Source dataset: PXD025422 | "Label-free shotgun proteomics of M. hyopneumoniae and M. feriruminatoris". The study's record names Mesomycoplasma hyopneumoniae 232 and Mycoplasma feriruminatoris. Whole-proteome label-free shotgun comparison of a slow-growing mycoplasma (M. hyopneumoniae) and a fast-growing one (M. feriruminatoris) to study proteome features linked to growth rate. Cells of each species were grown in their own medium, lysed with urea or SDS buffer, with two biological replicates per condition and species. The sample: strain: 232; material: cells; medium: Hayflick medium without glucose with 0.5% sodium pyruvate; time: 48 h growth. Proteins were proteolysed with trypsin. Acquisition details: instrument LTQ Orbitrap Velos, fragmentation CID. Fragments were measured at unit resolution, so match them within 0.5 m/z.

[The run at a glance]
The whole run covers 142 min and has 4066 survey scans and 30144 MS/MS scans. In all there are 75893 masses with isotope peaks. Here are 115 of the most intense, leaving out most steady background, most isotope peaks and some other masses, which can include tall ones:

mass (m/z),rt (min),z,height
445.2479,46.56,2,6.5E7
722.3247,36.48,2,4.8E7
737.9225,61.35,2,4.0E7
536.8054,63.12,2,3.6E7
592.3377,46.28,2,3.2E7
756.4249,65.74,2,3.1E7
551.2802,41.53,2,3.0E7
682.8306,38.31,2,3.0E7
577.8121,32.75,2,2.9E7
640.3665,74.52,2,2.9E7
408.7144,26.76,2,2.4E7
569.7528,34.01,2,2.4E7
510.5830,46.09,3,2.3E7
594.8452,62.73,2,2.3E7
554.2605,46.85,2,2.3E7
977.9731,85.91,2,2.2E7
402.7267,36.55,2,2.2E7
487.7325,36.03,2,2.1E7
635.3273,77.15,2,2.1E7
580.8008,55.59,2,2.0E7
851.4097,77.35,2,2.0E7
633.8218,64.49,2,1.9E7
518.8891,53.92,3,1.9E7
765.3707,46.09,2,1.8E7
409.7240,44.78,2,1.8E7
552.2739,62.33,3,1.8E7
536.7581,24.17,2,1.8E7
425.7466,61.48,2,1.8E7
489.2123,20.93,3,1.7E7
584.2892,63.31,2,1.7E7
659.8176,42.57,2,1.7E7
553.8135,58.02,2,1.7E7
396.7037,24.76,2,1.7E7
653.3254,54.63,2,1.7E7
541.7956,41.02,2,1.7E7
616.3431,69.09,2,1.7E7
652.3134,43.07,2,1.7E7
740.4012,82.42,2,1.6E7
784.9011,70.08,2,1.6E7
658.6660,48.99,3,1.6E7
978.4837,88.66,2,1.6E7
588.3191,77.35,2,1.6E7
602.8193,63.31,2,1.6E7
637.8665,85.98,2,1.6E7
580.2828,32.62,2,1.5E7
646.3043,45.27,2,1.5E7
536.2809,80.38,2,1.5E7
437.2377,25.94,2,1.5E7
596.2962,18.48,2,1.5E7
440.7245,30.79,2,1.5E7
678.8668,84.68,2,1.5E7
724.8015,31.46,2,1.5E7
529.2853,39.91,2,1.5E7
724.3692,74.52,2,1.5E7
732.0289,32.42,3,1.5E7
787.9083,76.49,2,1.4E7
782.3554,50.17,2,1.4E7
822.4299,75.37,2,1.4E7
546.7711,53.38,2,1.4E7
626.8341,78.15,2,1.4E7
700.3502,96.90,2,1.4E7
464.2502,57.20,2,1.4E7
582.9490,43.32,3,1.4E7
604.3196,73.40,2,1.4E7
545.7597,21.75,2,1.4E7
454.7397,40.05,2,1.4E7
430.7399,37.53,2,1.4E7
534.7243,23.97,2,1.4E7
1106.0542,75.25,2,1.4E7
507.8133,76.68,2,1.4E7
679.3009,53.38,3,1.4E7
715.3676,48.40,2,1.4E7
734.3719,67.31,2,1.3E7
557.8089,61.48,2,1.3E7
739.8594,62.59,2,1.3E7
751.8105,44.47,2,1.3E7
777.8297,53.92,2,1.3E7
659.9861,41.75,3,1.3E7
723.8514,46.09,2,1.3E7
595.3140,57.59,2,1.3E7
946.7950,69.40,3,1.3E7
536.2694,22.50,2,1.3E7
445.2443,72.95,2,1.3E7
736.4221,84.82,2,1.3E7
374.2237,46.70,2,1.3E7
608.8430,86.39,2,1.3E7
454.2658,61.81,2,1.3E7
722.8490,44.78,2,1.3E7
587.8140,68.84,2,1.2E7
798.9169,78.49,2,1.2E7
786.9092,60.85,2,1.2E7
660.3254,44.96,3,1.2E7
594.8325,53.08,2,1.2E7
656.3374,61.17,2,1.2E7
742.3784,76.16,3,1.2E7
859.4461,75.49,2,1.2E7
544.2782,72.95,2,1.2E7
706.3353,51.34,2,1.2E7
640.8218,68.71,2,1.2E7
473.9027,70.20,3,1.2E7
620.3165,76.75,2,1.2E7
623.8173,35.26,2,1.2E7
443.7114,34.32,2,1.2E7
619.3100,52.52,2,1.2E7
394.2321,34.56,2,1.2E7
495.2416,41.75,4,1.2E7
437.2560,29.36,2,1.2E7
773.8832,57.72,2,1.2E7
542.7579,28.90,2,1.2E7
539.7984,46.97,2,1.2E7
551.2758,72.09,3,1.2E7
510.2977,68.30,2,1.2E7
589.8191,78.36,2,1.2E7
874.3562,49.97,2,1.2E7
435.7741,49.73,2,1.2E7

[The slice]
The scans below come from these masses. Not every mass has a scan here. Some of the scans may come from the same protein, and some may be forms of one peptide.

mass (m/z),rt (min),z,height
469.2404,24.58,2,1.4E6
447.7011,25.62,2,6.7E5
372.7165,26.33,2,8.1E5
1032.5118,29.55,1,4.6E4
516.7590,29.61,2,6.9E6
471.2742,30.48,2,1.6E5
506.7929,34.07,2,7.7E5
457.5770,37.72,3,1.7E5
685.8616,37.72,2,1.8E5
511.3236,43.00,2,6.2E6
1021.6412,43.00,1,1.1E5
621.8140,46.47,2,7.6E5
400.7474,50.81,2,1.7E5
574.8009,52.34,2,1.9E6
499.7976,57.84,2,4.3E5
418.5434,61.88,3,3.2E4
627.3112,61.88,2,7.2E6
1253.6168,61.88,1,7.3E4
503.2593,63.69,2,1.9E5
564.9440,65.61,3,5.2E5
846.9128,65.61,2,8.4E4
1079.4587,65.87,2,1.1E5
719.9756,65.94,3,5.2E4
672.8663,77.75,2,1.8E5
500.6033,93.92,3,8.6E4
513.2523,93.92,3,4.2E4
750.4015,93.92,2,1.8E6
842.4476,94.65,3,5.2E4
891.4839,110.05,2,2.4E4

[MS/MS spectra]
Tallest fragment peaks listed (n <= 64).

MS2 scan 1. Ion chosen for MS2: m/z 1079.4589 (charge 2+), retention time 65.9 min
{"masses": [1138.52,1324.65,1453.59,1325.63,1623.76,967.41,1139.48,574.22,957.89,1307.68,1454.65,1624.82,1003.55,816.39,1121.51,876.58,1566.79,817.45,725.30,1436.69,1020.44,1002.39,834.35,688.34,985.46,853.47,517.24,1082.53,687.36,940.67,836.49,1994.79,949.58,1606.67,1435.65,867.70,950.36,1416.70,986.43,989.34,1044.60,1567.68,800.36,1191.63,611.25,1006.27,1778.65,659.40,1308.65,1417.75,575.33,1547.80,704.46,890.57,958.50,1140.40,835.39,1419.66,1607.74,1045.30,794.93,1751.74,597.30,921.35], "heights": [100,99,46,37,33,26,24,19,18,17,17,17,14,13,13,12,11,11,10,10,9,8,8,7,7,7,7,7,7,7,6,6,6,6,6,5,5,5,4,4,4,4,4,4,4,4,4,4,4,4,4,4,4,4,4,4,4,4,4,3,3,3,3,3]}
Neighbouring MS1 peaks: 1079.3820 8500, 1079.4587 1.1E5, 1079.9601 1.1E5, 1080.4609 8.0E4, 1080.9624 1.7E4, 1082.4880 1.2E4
Proposed peptides:
1. ENYQGLEWGNNQNDDYAK (confidence 0.99)
Explained peaks: b4-H2O (517.24), b5-H2O (574.22), y5 (611.25), b6-H2O (687.36), b6-NH3 (688.34), y6 (725.30), b7-H2O (816.39), b7 (834.35), y7-NH3 (836.49), y7 (853.47), y15^2+ (876.58), y16^2+ (957.89), y8 (967.41), b8-H2O (1002.39), b8-NH3 (1003.55), b8 (1020.44), y10-NH3 (1121.51), y10 (1138.52), y10 isotope (1139.48), b10 (1191.63), y11 (1324.65), y11 isotope (1325.63), b12-NH3 (1416.70), b12-NH3 isotope (1417.75), y12-H2O (1435.65), y12 (1453.59), y12 isotope (1454.65), b13 (1547.80), y13 (1566.79), y13 isotope (1567.68), y14-NH3 (1606.67), y14-NH3 isotope (1607.74), y14 (1623.76), y14 isotope (1624.82), y15 (1751.74), b17-NH3 (1994.79)

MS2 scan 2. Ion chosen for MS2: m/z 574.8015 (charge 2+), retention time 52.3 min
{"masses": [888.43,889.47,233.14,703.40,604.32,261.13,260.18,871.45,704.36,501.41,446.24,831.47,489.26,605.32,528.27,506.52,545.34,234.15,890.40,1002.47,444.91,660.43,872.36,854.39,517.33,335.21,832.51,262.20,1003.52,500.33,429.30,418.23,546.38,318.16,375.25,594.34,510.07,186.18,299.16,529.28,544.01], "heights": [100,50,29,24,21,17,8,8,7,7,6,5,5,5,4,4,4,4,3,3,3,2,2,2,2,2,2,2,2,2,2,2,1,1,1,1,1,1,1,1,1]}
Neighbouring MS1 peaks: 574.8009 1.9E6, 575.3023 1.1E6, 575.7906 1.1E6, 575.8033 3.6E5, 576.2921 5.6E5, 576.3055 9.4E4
Proposed peptides:
1. FIGQVDNDIK (confidence 0.99)
Explained peaks: a2 (233.14), y2 (260.18), b2 (261.13), b3 (318.16), y3 (375.25), y8^2+ (444.91), b4 (446.24), y4 (489.26), y9^2+ (501.41), a5 (517.33), b5-NH3 (528.27), b5-NH3 isotope (529.28), b5 (545.34), b5 isotope (546.38), y5 (604.32), y5 isotope (605.32), b6 (660.43), y6 (703.40), y6 isotope (704.36), y7 (831.47), y7 isotope (832.51), y8 (888.43), b9 (1002.47), b9 isotope (1003.52)

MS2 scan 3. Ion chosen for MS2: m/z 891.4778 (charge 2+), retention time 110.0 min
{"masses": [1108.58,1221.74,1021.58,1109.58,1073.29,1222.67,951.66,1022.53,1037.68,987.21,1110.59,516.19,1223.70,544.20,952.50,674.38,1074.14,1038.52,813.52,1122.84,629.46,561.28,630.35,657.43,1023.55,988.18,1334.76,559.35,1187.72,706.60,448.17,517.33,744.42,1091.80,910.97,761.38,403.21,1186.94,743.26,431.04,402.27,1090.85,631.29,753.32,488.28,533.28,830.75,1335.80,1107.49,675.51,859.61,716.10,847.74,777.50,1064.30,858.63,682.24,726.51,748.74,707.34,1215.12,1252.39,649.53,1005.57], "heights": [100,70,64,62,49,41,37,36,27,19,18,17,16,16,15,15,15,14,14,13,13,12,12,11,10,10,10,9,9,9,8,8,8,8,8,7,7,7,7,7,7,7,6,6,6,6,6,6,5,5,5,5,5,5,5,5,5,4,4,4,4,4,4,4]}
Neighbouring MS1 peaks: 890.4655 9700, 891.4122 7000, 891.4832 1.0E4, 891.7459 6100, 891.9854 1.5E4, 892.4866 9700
Proposed peptides:
1. YGLNIISPFAFANNLK (confidence 0.90)
Explained peaks: b4 (448.17), y4 (488.28), a5 (533.28), b5-NH3 (544.20), y5 (559.35), b5 (561.28), b6-NH3 (657.43), b6 (674.38), b6 isotope (675.51), y6 (706.60), b7-NH3 (744.42), b7 (761.38), y7 (777.50), b8 (858.63), b9 (1005.57), y9 (1021.58), y9 isotope (1022.53), y10 (1108.58), y10 isotope (1109.58), y11 (1221.74), y11 isotope (1222.67), b11 (1223.70), y12 (1334.76), y12 isotope (1335.80)

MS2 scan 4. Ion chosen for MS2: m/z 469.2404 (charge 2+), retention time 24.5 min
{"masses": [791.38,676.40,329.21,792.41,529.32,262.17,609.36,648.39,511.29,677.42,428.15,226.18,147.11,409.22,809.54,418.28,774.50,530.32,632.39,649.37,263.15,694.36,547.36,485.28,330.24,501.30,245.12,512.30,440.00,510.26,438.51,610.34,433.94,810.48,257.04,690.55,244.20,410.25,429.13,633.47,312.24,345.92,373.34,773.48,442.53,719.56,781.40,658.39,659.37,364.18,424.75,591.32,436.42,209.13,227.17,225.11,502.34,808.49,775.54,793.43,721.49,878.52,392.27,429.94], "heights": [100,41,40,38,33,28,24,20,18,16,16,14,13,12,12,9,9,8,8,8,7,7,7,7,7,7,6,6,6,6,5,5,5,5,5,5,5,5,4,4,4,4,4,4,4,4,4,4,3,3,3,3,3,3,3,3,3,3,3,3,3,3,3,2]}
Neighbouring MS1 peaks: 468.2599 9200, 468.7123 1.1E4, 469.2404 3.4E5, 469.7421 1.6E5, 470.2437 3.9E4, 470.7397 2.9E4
Proposed peptides:
1. RGDVTFDK (confidence 0.99)
Explained peaks: y1 (147.11), y2-H2O (244.20), y2-NH3 (245.12), y2 (262.17), b3-NH3 (312.24), b3 (329.21), y3-NH3 (392.27), y3 (409.22), b4 (428.15), b4 isotope (429.13), a5 (501.30), y4 (510.26), b5-H2O (511.29), b5 (529.32), b5 isotope (530.32), y5-H2O (591.32), y5 (609.36), y5 isotope (610.34), a6 (648.39), b6-H2O (658.39), b6 (676.40), b6 isotope (677.42), b7-H2O (773.48), y7 (781.40), b7 (791.38), b7 isotope (792.41)

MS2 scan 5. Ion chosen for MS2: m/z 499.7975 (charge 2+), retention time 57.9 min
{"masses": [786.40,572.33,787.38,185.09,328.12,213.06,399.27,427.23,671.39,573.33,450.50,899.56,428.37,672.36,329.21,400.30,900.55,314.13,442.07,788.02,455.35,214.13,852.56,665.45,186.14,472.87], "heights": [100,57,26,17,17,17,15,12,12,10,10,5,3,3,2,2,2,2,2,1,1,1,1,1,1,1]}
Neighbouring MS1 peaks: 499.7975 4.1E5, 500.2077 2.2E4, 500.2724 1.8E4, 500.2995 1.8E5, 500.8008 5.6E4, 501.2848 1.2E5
Proposed peptides:
1. VLDVPNTLK (confidence 0.99)
Explained peaks: a2 (185.09), b2 (213.06), b3 (328.12), a4 (399.27), b4 (427.23), b4 isotope (428.37), y8^2+ (450.50), y5 (572.33), y5 isotope (573.33), y6 (671.39), y6 isotope (672.36), y7 (786.40), y7 isotope (787.38), b8 (852.56), y8 (899.56), y8 isotope (900.55)

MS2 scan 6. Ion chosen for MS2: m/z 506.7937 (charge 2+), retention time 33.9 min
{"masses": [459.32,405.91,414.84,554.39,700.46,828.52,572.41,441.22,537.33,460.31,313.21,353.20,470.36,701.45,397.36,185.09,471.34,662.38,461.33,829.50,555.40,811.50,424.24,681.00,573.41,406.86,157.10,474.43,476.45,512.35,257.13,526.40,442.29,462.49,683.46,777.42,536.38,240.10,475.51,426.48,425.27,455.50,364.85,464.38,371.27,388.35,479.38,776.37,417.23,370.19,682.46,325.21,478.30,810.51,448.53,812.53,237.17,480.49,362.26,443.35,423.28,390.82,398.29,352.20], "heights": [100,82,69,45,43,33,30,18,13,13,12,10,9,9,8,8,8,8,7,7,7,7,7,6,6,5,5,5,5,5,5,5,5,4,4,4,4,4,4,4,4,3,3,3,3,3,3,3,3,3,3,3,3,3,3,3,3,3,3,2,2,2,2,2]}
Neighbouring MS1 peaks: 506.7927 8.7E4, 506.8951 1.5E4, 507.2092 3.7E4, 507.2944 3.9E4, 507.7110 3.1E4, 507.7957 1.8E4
Proposed peptides:
1. AIQQLPNTK (confidence 0.99)
Explained peaks: a2 (157.10), b2 (185.09), b3 (313.21), y3 (362.26), y7-H2O^2+ (405.91), y7^2+ (414.84), b4-H2O (423.28), b4-NH3 (424.24), b4 (441.22), y4 (459.32), y4 isotope (460.31), a5 (526.40), b5-H2O (536.38), b5-NH3 (537.33), b5 (554.39), y5 (572.41), y5 isotope (573.41), y6-H2O (682.46), y6-NH3 (683.46), y6 (700.46), y6 isotope (701.45), y7-H2O (810.51), y7-NH3 (811.50), y7-NH3 isotope (812.53), y7 (828.52), y7 isotope (829.50)

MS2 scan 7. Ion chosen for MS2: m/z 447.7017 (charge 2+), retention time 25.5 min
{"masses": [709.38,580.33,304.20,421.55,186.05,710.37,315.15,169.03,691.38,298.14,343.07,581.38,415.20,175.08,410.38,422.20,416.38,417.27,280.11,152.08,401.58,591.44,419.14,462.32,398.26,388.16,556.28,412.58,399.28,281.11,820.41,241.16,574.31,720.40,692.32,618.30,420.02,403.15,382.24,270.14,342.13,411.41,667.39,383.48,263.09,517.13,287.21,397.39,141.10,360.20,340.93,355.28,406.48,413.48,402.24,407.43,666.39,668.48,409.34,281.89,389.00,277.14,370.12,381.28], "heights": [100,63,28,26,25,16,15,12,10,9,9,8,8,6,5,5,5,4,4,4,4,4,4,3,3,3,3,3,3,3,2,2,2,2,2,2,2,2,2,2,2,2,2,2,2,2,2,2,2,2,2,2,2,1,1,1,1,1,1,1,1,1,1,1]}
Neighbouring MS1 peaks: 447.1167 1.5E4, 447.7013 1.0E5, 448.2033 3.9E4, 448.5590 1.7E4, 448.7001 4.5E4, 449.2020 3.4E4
Proposed peptides:
1. GQEFEER (confidence 0.99)
Explained peaks: b2-NH3 (169.03), y1 (175.08), b2 (186.05), b3-NH3 (298.14), y2 (304.20), b3 (315.15), y3-H2O (415.20), b4 (462.32), b5-NH3 (574.31), y4 (580.33), y4 isotope (581.38), y5-H2O (691.38), y5 (709.38), y5 isotope (710.37), b6 (720.40), y6-NH3 (820.41)

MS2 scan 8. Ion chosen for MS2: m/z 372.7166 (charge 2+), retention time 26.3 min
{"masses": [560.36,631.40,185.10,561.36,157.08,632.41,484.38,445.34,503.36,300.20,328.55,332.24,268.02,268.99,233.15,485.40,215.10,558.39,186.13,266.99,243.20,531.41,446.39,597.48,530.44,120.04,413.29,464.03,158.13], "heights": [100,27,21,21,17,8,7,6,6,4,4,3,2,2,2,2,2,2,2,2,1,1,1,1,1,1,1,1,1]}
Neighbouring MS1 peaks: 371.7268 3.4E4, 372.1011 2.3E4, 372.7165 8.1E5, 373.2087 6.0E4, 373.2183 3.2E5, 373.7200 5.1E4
Proposed peptides:
1. LADINAK (confidence 0.95)
Explained peaks: a2 (157.08), b2 (185.10), b3 (300.20), y3 (332.24), b4 (413.29), y4 (445.34), y4 isotope (446.39), y5 (560.36), y5 isotope (561.36), y6 (631.40), y6 isotope (632.41)

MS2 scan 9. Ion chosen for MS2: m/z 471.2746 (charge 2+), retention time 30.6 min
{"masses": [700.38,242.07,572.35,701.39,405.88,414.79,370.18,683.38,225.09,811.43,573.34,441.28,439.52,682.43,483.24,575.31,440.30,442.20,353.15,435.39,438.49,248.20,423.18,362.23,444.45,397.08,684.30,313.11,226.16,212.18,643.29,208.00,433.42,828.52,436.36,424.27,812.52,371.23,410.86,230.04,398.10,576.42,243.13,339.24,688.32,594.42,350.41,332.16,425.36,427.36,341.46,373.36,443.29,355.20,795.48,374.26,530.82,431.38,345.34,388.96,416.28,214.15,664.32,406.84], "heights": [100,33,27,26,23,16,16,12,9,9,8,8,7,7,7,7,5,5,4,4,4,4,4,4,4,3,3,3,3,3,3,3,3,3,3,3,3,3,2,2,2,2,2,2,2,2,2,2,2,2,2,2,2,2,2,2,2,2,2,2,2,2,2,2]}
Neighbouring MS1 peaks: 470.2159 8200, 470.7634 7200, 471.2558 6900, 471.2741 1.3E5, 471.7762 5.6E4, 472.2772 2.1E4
Compared with scan 6, this peptide measures about 71.04 Da lighter. The peaks in common include scan 6's y3, y5, y6, y7 and y7^2+. Moved by the same mass: scan 6's b3 to 242.07 (b2 here), b4 to 370.18 (b3 here), b5 to 483.24 (b4 here).
Proposed peptides:
1. IQQLPNTK (confidence 0.99)
Explained peaks: a2 (214.15), b2-NH3 (225.09), b2 (242.07), y2 (248.20), b3-NH3 (353.15), y3 (362.23), b3 (370.18), b3 isotope (371.23), y7-H2O^2+ (405.88), y7^2+ (414.79), y4-H2O (441.28), b4 (483.24), y5 (572.35), y5 isotope (573.34), y6-H2O (682.43), y6-NH3 (683.38), y6-NH3 isotope (684.30), y6 (700.38), y6 isotope (701.39), y7-NH3 (811.43), y7-NH3 isotope (812.52), y7 (828.52)

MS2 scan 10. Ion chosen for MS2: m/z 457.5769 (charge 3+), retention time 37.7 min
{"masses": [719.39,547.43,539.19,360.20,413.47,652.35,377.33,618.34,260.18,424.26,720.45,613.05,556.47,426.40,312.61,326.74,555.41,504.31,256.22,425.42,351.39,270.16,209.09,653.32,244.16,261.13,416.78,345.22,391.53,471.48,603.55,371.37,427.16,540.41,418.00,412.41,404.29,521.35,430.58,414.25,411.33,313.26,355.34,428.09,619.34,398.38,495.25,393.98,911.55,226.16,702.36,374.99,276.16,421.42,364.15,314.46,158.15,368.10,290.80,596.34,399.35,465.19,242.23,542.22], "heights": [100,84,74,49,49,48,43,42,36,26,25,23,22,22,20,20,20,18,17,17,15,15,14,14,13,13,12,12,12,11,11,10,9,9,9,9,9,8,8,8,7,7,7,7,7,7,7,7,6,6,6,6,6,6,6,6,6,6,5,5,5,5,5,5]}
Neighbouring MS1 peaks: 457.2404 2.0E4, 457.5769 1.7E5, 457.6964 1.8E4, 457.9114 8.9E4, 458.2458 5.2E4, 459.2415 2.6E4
Proposed peptides:
1. KDPTPITNEDLK (confidence 0.99)
Explained peaks: b2-H2O (226.16), y2-H2O (242.23), b2 (244.16), y2 (260.18), b5^2+ (270.16), a3 (313.26), b6^2+ (326.74), y6-H2O^2+ (351.39), y6^2+ (360.20), b7^2+ (377.33), y7^2+ (416.78), b4-H2O (424.26), y8^2+ (465.19), y4 (504.31), b5-H2O (521.35), b5 (539.19), b10-H2O^2+ (547.43), y10-H2O^2+ (555.41), b10^2+ (556.47), b11^2+ or y11-H2O^2+ (613.05), y5 (618.34), y5 isotope (619.34), b6 (652.35), b6 isotope (653.32), y6-NH3 (702.36), y6 (719.39), y6 isotope (720.45), y8-H2O (911.55)

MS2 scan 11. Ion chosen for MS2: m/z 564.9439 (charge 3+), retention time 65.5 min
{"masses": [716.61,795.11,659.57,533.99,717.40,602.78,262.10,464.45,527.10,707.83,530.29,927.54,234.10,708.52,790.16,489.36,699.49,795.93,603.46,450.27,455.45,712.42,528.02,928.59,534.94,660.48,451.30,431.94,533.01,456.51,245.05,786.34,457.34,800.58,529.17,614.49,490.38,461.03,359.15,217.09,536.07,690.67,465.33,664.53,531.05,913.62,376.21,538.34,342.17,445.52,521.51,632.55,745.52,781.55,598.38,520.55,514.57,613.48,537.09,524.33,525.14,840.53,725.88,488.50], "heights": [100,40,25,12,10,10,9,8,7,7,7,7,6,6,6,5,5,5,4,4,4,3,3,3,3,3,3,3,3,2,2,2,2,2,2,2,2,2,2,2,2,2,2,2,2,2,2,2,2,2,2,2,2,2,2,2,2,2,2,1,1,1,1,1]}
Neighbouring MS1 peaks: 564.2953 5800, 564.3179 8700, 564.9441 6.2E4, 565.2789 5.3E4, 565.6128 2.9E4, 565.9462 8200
Proposed peptides:
1. NFNLNLDRESIDDK (confidence 0.99)
Explained peaks: y2 or b2 (262.10), y7^2+ (431.94), b10^2+ or y10^2+ (602.78), b5 (603.46), y11^2+ (659.57), b6-NH3 (699.49), y13^2+ (790.16)

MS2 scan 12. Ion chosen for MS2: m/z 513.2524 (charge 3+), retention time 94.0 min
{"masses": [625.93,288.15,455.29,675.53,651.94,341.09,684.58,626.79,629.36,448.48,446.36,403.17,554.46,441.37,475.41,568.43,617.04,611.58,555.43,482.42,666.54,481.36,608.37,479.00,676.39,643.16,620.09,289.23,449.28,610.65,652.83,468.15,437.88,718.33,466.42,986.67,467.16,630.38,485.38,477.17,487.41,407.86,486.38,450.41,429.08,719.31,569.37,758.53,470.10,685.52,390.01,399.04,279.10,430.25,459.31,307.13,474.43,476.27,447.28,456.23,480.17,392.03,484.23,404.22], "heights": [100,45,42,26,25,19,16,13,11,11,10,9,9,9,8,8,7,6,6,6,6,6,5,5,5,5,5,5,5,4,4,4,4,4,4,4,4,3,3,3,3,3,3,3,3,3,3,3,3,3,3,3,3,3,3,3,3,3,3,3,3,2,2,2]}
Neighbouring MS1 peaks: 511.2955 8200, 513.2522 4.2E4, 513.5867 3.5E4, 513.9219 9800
Proposed peptides: unassigned

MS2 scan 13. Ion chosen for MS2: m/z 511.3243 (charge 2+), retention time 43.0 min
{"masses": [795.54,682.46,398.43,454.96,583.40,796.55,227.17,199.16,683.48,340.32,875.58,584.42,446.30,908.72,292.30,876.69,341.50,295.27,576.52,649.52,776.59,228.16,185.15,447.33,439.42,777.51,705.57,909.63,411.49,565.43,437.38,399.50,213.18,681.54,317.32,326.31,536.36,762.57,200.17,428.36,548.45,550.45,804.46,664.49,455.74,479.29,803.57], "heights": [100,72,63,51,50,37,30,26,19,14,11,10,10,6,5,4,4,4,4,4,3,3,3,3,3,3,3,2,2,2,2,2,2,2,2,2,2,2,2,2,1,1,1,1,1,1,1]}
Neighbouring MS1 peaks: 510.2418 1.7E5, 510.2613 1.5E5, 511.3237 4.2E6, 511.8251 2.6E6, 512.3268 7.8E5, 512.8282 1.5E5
Proposed peptides:
1. ILIVHEAVK (confidence 0.99)
Explained peaks: a2 (199.16), b2 (227.17), y5^2+ (292.30), y3 (317.32), b3 (340.32), y7^2+ (398.43), a4 (411.49), y4-H2O (428.36), b4 (439.42), y4 (446.30), y4 isotope (447.33), y8^2+ (454.96), y5-H2O (565.43), b5 (576.52), y5 (583.40), y5 isotope (584.42), y6-H2O (664.49), y6 (682.46), y6 isotope (683.48), b6 (705.57), b7 (776.59), y7 (795.54), y7 isotope (796.55), b8 (875.58), b8 isotope (876.69), y8 (908.72), y8 isotope (909.63)

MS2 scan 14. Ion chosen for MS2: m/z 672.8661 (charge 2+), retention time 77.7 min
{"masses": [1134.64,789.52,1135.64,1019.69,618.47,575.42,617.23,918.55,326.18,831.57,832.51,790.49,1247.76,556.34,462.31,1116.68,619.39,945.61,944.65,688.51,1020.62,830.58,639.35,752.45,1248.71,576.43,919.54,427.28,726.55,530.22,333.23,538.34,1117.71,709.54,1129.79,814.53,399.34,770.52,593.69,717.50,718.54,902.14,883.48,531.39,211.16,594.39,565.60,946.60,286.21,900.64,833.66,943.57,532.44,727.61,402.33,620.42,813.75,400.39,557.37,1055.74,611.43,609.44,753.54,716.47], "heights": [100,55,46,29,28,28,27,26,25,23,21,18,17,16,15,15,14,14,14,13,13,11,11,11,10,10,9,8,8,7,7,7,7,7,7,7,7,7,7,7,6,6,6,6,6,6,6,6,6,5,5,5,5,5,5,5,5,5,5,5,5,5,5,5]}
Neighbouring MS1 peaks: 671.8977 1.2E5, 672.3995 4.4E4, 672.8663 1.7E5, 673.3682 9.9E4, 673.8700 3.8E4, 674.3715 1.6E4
Proposed peptides:
1. PLDTETIIESVK (confidence 0.99)
Explained peaks: b2 (211.16), b3 (326.18), y3 (333.23), a4 (399.34), b4 (427.28), y4 (462.31), b5-H2O (538.34), b5 (556.34), y5 (575.42), y5 isotope (576.43), b6-H2O (639.35), y6 (688.51), b7-H2O (752.45), b7-H2O isotope (753.54), b7 (770.52), y7 (789.52), y7 isotope (790.49), b8 (883.48), y8-H2O (900.64), y8 (918.55), y8 isotope (919.54), y9 (1019.69), y9 isotope (1020.62), y10-H2O (1116.68), y10 (1134.64), y10 isotope (1135.64), y11 (1247.76), y11 isotope (1248.71)

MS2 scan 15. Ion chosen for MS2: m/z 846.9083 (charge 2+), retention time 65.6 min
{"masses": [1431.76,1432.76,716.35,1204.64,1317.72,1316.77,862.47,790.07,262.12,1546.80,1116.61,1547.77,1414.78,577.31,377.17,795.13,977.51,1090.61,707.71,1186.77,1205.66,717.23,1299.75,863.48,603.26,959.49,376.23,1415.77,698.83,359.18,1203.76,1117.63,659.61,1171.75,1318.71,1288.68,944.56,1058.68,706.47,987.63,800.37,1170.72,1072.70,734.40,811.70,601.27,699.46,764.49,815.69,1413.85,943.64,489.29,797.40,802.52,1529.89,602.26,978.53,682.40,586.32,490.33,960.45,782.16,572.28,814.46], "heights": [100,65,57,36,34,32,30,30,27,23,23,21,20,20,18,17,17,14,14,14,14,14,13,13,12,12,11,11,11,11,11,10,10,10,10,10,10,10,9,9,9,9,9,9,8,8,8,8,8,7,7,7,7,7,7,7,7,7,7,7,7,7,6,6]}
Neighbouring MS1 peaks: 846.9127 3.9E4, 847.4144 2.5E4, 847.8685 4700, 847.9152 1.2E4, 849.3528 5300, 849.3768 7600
The same neutral mass as scan 11, at another charge and at about the same time. Shared peaks include that scan's b5, y11^2+ and y13^2+.
Proposed peptides:
1. NFNLNLDRESIDDK (confidence 0.90)
Explained peaks: y2 or b2 (262.12), b3-NH3 or y3-H2O (359.18), b3 (376.23), y3 (377.17), b4 (489.29), y4 (490.33), y5 (577.31), b5-NH3 (586.32), b5 (603.26), y11^2+ (659.61), b6-NH3 (699.46), y6 (706.47), y13^2+ (790.07), b7-NH3 (814.46), y7 (862.47), y7 isotope (863.48), y8-H2O (959.49), y8 (977.51), y8 isotope (978.53), b8 (987.63), y9 (1090.61), b9 (1116.61), b9 isotope (1117.63), b10 (1203.76), y10 (1204.64), y10 isotope (1205.66), a11 (1288.68), y11-H2O or b11-NH3 (1299.75), b11 (1316.77), y11 (1317.72), y11 isotope (1318.71), b12-NH3 or y12-NH3 (1414.78), y12 (1431.76), y12 isotope (1432.76), b13-NH3 (1529.89), b13 (1546.80), b13 isotope (1547.77)

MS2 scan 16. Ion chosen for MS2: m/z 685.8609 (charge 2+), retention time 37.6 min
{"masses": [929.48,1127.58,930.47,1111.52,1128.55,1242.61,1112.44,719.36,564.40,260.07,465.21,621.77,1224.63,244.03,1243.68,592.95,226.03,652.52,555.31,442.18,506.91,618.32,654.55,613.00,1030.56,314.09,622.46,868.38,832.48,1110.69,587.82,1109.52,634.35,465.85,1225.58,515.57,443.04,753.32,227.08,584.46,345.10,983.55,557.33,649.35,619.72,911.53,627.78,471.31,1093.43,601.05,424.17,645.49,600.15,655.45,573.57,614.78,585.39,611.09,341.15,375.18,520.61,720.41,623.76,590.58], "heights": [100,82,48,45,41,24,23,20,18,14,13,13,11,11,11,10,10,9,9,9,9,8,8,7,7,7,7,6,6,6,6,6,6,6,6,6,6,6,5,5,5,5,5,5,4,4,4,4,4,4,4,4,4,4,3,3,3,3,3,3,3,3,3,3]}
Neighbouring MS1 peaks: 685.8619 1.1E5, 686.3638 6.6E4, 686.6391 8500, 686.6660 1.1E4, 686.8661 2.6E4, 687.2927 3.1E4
The same neutral mass as scan 10, in a different charge state and at about the same time. Shared peaks include that scan's b2, b6, y2, y5, y6 and y8^2+.
Proposed peptides:
1. KDPTPITNEDLK (confidence 0.99)
Explained peaks: b2-H2O (226.03), b2 (244.03), y2 (260.07), b3 (341.15), y3 (375.18), b4-H2O (424.17), b4 (442.18), y8^2+ (465.21), y9-H2O^2+ (506.91), y10-H2O^2+ (555.31), y10^2+ (564.40), y5 (618.32), y11^2+ (621.77), b6-H2O (634.35), b6 (652.52), y6 (719.36), y6 isotope (720.41), b7 (753.32), y7 (832.48), y8-H2O (911.53), y8 (929.48), y8 isotope (930.47), y9 (1030.56), b10-H2O (1093.43), y10-H2O (1109.52), b10 (1111.52), b10 isotope (1112.44), y10 (1127.58), y10 isotope (1128.55), b11 (1224.63), y11 (1242.61), y11 isotope (1243.68)

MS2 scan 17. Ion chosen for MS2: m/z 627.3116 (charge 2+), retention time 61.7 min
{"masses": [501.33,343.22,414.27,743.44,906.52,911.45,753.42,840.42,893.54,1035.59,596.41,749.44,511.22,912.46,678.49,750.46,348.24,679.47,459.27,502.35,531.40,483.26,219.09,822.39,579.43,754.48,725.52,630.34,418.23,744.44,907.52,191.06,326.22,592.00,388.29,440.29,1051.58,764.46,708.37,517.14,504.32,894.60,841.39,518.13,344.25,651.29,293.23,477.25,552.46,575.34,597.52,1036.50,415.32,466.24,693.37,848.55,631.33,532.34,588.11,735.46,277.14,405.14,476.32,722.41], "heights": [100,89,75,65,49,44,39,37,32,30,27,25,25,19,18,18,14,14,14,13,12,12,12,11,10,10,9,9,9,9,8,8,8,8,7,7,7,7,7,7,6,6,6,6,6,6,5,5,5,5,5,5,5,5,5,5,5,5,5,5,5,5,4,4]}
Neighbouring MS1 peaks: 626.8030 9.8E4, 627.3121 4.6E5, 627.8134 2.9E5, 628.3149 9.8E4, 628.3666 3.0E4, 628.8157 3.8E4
Proposed peptides:
1. AFEYLESAPAR (confidence 0.99)
Explained peaks: a2 (191.06), b2 (219.09), y3-NH3 (326.22), y3 (343.22), b3 (348.24), y4 (414.27), y4 isotope (415.32), a4 or y5-H2O (483.26), y5 (501.33), y5 isotope (502.35), b4 (511.22), y10^2+ (592.00), y6 (630.34), y6 isotope (631.33), b6-H2O (735.46), y7 (743.44), y7 isotope (744.44), b6 (753.42), b6 isotope (754.48), b7-H2O (822.39), b7 (840.42), b7 isotope (841.39), b8-H2O (893.54), b8-H2O isotope (894.60), y8 (906.52), y8 isotope (907.52), b8 (911.45), b8 isotope (912.46), y9 (1035.59), y9 isotope (1036.50), a10 (1051.58)

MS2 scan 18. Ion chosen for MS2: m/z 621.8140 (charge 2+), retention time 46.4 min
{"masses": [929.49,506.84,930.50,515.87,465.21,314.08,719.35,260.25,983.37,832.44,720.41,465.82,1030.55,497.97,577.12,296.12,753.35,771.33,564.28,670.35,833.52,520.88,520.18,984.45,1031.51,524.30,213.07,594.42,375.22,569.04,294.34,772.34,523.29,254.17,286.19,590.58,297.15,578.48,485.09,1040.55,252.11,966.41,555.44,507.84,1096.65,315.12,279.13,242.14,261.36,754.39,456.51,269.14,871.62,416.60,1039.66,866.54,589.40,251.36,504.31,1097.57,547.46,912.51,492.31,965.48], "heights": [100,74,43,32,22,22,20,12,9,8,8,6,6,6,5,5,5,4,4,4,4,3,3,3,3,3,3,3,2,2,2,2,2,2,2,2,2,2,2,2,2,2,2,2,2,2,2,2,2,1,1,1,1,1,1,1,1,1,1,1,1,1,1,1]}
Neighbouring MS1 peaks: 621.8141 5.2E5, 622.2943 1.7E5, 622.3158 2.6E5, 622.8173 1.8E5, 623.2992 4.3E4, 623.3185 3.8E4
Compared with scan 16, this peptide measures about 128.09 Da lighter. The peaks in common include scan 16's y2, y3, y6, y7, y8, y8^2+, y9 and y10^2+. Moved by the same mass: that scan's b3 to 213.07 (b2 here), b4 to 314.08 (b3 here), b6 to 524.30 (b5 here), b10 to 983.37 (b9 here).
Proposed peptides:
1. DPTPITNEDLK (confidence 0.99)
Explained peaks: b2 (213.07), y2 (260.25), a3 (286.19), b3-H2O (296.12), b3 (314.08), y3 (375.22), y8^2+ (465.21), y4 (504.31), y9-H2O^2+ (506.84), y9^2+ (515.87), b5 (524.30), y10^2+ (564.28), y6 (719.35), y6 isotope (720.41), y7 (832.44), y7 isotope (833.52), y8 (929.49), y8 isotope (930.50), b9 (983.37), b9 isotope (984.45), y9 (1030.55), y9 isotope (1031.51)

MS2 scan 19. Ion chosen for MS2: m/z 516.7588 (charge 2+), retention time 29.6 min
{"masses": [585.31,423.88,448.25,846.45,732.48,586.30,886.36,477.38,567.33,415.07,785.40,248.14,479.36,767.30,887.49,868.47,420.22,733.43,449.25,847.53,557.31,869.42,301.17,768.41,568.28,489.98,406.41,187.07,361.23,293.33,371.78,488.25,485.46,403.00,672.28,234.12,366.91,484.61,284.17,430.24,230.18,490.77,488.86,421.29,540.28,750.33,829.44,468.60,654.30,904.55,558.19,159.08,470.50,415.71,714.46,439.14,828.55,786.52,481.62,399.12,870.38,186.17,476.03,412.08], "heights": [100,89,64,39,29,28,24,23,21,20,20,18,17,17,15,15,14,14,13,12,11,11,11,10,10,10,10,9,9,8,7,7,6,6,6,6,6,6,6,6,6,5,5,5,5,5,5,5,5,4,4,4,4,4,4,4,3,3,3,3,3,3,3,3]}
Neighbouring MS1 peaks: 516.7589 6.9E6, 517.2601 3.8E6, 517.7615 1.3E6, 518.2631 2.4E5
Proposed peptides:
1. GENFHSITK (confidence 0.99)
Explained peaks: a2 (159.08), b2 (187.07), y2-H2O (230.18), y2 (248.14), y5^2+ or b5^2+ (293.33), b3 (301.17), y3 (361.23), y6^2+ (366.91), a4 (420.22), y7^2+ (423.88), y4 or b4 (448.25), y8^2+ (488.25), a5 (557.31), y5-H2O or b5-H2O (567.33), y5 (585.31), y5 isotope (586.30), b6-H2O (654.30), b6 (672.28), y6-H2O (714.46), y6 (732.48), y6 isotope (733.43), b7-H2O (767.30), b7-H2O isotope (768.41), b7 (785.40), b7 isotope (786.52), y7-H2O (828.55), y7-NH3 (829.44), y7 (846.45), y7 isotope (847.53), b8-H2O (868.47), b8 (886.36), b8 isotope (887.49)

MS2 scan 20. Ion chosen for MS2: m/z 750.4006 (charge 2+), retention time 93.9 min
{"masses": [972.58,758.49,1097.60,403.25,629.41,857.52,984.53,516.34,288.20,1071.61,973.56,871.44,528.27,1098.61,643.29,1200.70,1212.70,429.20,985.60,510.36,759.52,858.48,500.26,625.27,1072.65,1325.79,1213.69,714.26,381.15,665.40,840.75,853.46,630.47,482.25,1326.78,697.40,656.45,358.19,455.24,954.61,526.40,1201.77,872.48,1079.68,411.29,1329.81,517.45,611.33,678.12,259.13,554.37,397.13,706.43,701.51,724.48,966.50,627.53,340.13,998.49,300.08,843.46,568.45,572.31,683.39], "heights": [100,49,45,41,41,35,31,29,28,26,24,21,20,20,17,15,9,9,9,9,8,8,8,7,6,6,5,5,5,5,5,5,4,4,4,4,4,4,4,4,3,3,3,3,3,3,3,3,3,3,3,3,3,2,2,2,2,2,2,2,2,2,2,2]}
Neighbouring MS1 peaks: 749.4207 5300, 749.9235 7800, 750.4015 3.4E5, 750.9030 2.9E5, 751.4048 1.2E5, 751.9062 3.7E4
Proposed peptides:
1. GLEEVDVELIDLR (confidence 0.99)
Explained peaks: y2 (288.20), b3 (300.08), y3 (403.25), b4-H2O (411.29), b4 (429.20), a5 (500.26), b5-H2O (510.36), y4 (516.34), y4 isotope (517.45), b5 (528.27), y5-H2O (611.33), b6-H2O (625.27), y5 (629.41), y5 isotope (630.47), b6 (643.29), y11^2+ (665.40), b7-H2O (724.48), y6 (758.49), y6 isotope (759.52), a8 (843.46), b8-H2O (853.46), y7 (857.52), y7 isotope (858.48), b8 (871.44), b8 isotope (872.48), y8-H2O (954.61), b9-H2O (966.50), y8 (972.58), y8 isotope (973.56), b9 (984.53), b9 isotope (985.60), y9 (1071.61), y9 isotope (1072.65), b10-H2O (1079.68), b10 (1097.60), b10 isotope (1098.61), y10 (1200.70), y10 isotope (1201.77), b11 (1212.70), b11 isotope (1213.69), b12 (1325.79), b12 isotope (1326.78), y11 (1329.81)

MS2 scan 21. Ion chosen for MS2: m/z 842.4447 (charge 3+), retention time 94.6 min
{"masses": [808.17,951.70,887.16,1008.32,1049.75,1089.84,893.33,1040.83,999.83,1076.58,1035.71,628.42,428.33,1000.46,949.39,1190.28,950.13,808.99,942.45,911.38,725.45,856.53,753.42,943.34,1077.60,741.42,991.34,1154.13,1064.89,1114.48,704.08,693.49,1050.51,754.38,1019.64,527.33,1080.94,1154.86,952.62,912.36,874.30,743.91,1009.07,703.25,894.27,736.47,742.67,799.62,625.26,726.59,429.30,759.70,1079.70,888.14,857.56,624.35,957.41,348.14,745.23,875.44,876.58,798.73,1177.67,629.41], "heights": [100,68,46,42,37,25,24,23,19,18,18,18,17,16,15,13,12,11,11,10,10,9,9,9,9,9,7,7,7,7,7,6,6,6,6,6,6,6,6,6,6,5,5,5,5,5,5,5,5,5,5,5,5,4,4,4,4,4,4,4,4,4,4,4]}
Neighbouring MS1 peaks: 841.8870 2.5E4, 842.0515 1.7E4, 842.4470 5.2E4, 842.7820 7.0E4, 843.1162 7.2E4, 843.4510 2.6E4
Against scan 17, this peptide measures about 1271.70 Da heavier. Shared peaks include that scan's b3, b6 and b8.
Proposed peptides:
1. AFEYLESAPARLTGYDITVPLAK (confidence 0.99)
Explained peaks: b3 (348.14), y4 (428.33), y4 isotope (429.30), y5 (527.33), b5 (624.35), y6 (628.42), y6 isotope (629.41), b13^2+ (725.45), y7 (741.42), b6 (753.42), y15^2+ (808.17), y8 (856.53), y8 isotope (857.56), y17^2+ (887.16), b8-H2O or b16^2+ (893.33), b8 (911.38), b8 isotope (912.36), b17^2+ (949.39), y18^2+ (951.70), b18^2+ (1000.46), y19^2+ (1008.32), y9 (1019.64), b19^2+ (1049.75), y10 (1076.58), y10 isotope (1077.60), y20^2+ (1089.84), y21^2+ (1154.13), y11 (1177.67), b22^2+ (1190.28)

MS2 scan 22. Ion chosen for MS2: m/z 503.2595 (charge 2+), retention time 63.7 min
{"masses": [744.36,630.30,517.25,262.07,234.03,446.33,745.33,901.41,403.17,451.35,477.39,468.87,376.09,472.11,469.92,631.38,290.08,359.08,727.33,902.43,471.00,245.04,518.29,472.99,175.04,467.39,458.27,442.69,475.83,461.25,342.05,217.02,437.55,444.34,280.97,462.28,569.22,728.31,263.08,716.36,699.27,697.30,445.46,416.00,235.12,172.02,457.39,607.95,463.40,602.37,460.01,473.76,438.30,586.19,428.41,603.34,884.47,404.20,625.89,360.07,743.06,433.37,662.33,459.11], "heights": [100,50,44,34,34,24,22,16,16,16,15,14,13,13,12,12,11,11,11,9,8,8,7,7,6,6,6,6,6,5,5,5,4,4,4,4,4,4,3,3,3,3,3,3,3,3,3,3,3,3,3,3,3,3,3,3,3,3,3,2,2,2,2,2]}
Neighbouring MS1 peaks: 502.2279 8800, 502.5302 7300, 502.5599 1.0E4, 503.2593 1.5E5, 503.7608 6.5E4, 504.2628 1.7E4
Relative to scan 15, the neutral mass is about 687.30 Da lighter. The peaks in common include scan 15's b3. Shifted by that mass: that scan's y7 to 175.04 (y1 here), y8 to 290.08 (y2 here), y9 to 403.17 (y3 here), y10 to 517.25 (y4 here), y11 to 630.30 (y5 here).
Proposed peptides:
1. NFNLNLDR (confidence 0.99)
Explained peaks: y1 (175.04), a2 (234.03), b2-NH3 (245.04), b2 (262.07), y2 (290.08), b3-NH3 (359.08), b3-NH3 isotope (360.07), b3 (376.09), y3 (403.17), y3 isotope (404.20), y7^2+ (446.33), b4-NH3 (472.11), y4 (517.25), y4 isotope (518.29), b5-NH3 (586.19), y5 (630.30), y5 isotope (631.38), b6-NH3 (699.27), b6 (716.36), y6-NH3 (727.33), y6-NH3 isotope (728.31), y6 (744.36), y6 isotope (745.33)

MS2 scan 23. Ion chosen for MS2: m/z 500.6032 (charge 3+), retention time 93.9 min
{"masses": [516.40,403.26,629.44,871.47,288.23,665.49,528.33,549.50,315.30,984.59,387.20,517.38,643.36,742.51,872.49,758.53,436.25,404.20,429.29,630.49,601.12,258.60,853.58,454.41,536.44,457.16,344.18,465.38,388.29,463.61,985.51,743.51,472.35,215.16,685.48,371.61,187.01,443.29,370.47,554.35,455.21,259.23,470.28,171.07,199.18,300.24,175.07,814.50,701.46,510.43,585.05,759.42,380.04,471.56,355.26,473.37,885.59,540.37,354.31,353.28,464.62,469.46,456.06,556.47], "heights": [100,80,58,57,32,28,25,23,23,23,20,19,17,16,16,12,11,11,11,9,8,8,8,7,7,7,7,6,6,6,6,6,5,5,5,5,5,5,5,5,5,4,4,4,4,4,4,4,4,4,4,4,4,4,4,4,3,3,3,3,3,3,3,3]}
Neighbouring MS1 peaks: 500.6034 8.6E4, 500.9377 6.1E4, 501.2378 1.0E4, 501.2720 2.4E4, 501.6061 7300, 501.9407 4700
Same neutral mass as scan 20, in a different charge state and at about the same time. The peaks in common include that scan's b8, b9, y2, y3, y4, y5, y6 and y11^2+.
Proposed peptides:
1. GLEEVDVELIDLR (confidence 0.99)
Explained peaks: y2 (288.23), b3 (300.24), y5^2+ (315.30), y3 (403.26), y3 isotope (404.20), b4 or y7^2+ (429.29), b8^2+ (436.25), y4 (516.40), y4 isotope (517.38), b5 (528.33), y9^2+ (536.44), b10^2+ (549.50), y10^2+ (601.12), y5 (629.44), y5 isotope (630.49), b6 (643.36), y11^2+ (665.49), b7 (742.51), b7 isotope (743.51), y6 (758.53), y6 isotope (759.42), b8 (871.47), b8 isotope (872.49), b9 (984.59), b9 isotope (985.51)

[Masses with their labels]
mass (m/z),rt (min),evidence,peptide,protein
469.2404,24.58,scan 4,RGDVTFDK,mhp478
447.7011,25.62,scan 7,GQEFEER,mhp478
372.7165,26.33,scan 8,LADINAK,mhp478
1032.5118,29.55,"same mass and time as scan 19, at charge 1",GENFHSITK,pdhB
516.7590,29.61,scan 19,GENFHSITK,pdhB
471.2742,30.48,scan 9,IQQLPNTK,pdhB
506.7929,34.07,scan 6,AIQQLPNTK,pdhB
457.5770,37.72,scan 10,KDPTPITNEDLK,mhp478
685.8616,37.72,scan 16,KDPTPITNEDLK,mhp478
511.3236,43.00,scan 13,ILIVHEAVK,pdhB
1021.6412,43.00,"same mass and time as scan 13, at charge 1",ILIVHEAVK,pdhB
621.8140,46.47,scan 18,DPTPITNEDLK,mhp478
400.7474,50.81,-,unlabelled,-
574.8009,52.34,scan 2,FIGQVDNDIK,mhp478
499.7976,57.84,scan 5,VLDVPNTLK,mhp478
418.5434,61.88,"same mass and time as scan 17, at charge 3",AFEYLESAPAR,pdhB
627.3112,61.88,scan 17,AFEYLESAPAR,pdhB
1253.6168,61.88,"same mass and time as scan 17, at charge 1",AFEYLESAPAR,pdhB
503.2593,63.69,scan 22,NFNLNLDR,mhp478
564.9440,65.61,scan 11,NFNLNLDRESIDDK,mhp478
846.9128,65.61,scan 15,NFNLNLDRESIDDK,mhp478
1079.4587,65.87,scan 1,ENYQGLEWGNNQNDDYAK,mhp478
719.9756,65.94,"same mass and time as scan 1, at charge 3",ENYQGLEWGNNQNDDYAK,mhp478
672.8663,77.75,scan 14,PLDTETIIESVK,pdhB
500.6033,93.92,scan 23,GLEEVDVELIDLR,pdhB
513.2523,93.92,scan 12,unlabelled,-
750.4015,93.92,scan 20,GLEEVDVELIDLR,pdhB
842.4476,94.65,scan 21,AFEYLESAPARLTGYDITVPLAK,pdhB
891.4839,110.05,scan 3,YGLNIISPFAFANNLK,mhp478

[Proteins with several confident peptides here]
- Scans 1, 2, 3, 4, 5, 7, 8, 10, 11, 15, 16, 18 and 22: 11 peptides of Uncharacterized protein (mhp478, Q600H7, Mesomycoplasma hyopneumoniae). These scans cover residues 77-88, 105-114, 117-123, 159-174, 177-202, 211-226 and 254-267 of its 744 residues.
- Scans 6, 9, 13, 14, 17, 19, 20, 21 and 23: 8 peptides of Pyruvate dehydrogenase (Lipoamide) e1-beta chain (pdhB, Q601D8, Mesomycoplasma hyopneumoniae). These scans cover residues 225-246, 250-261, 266-274 and 290-321 of its 334 residues.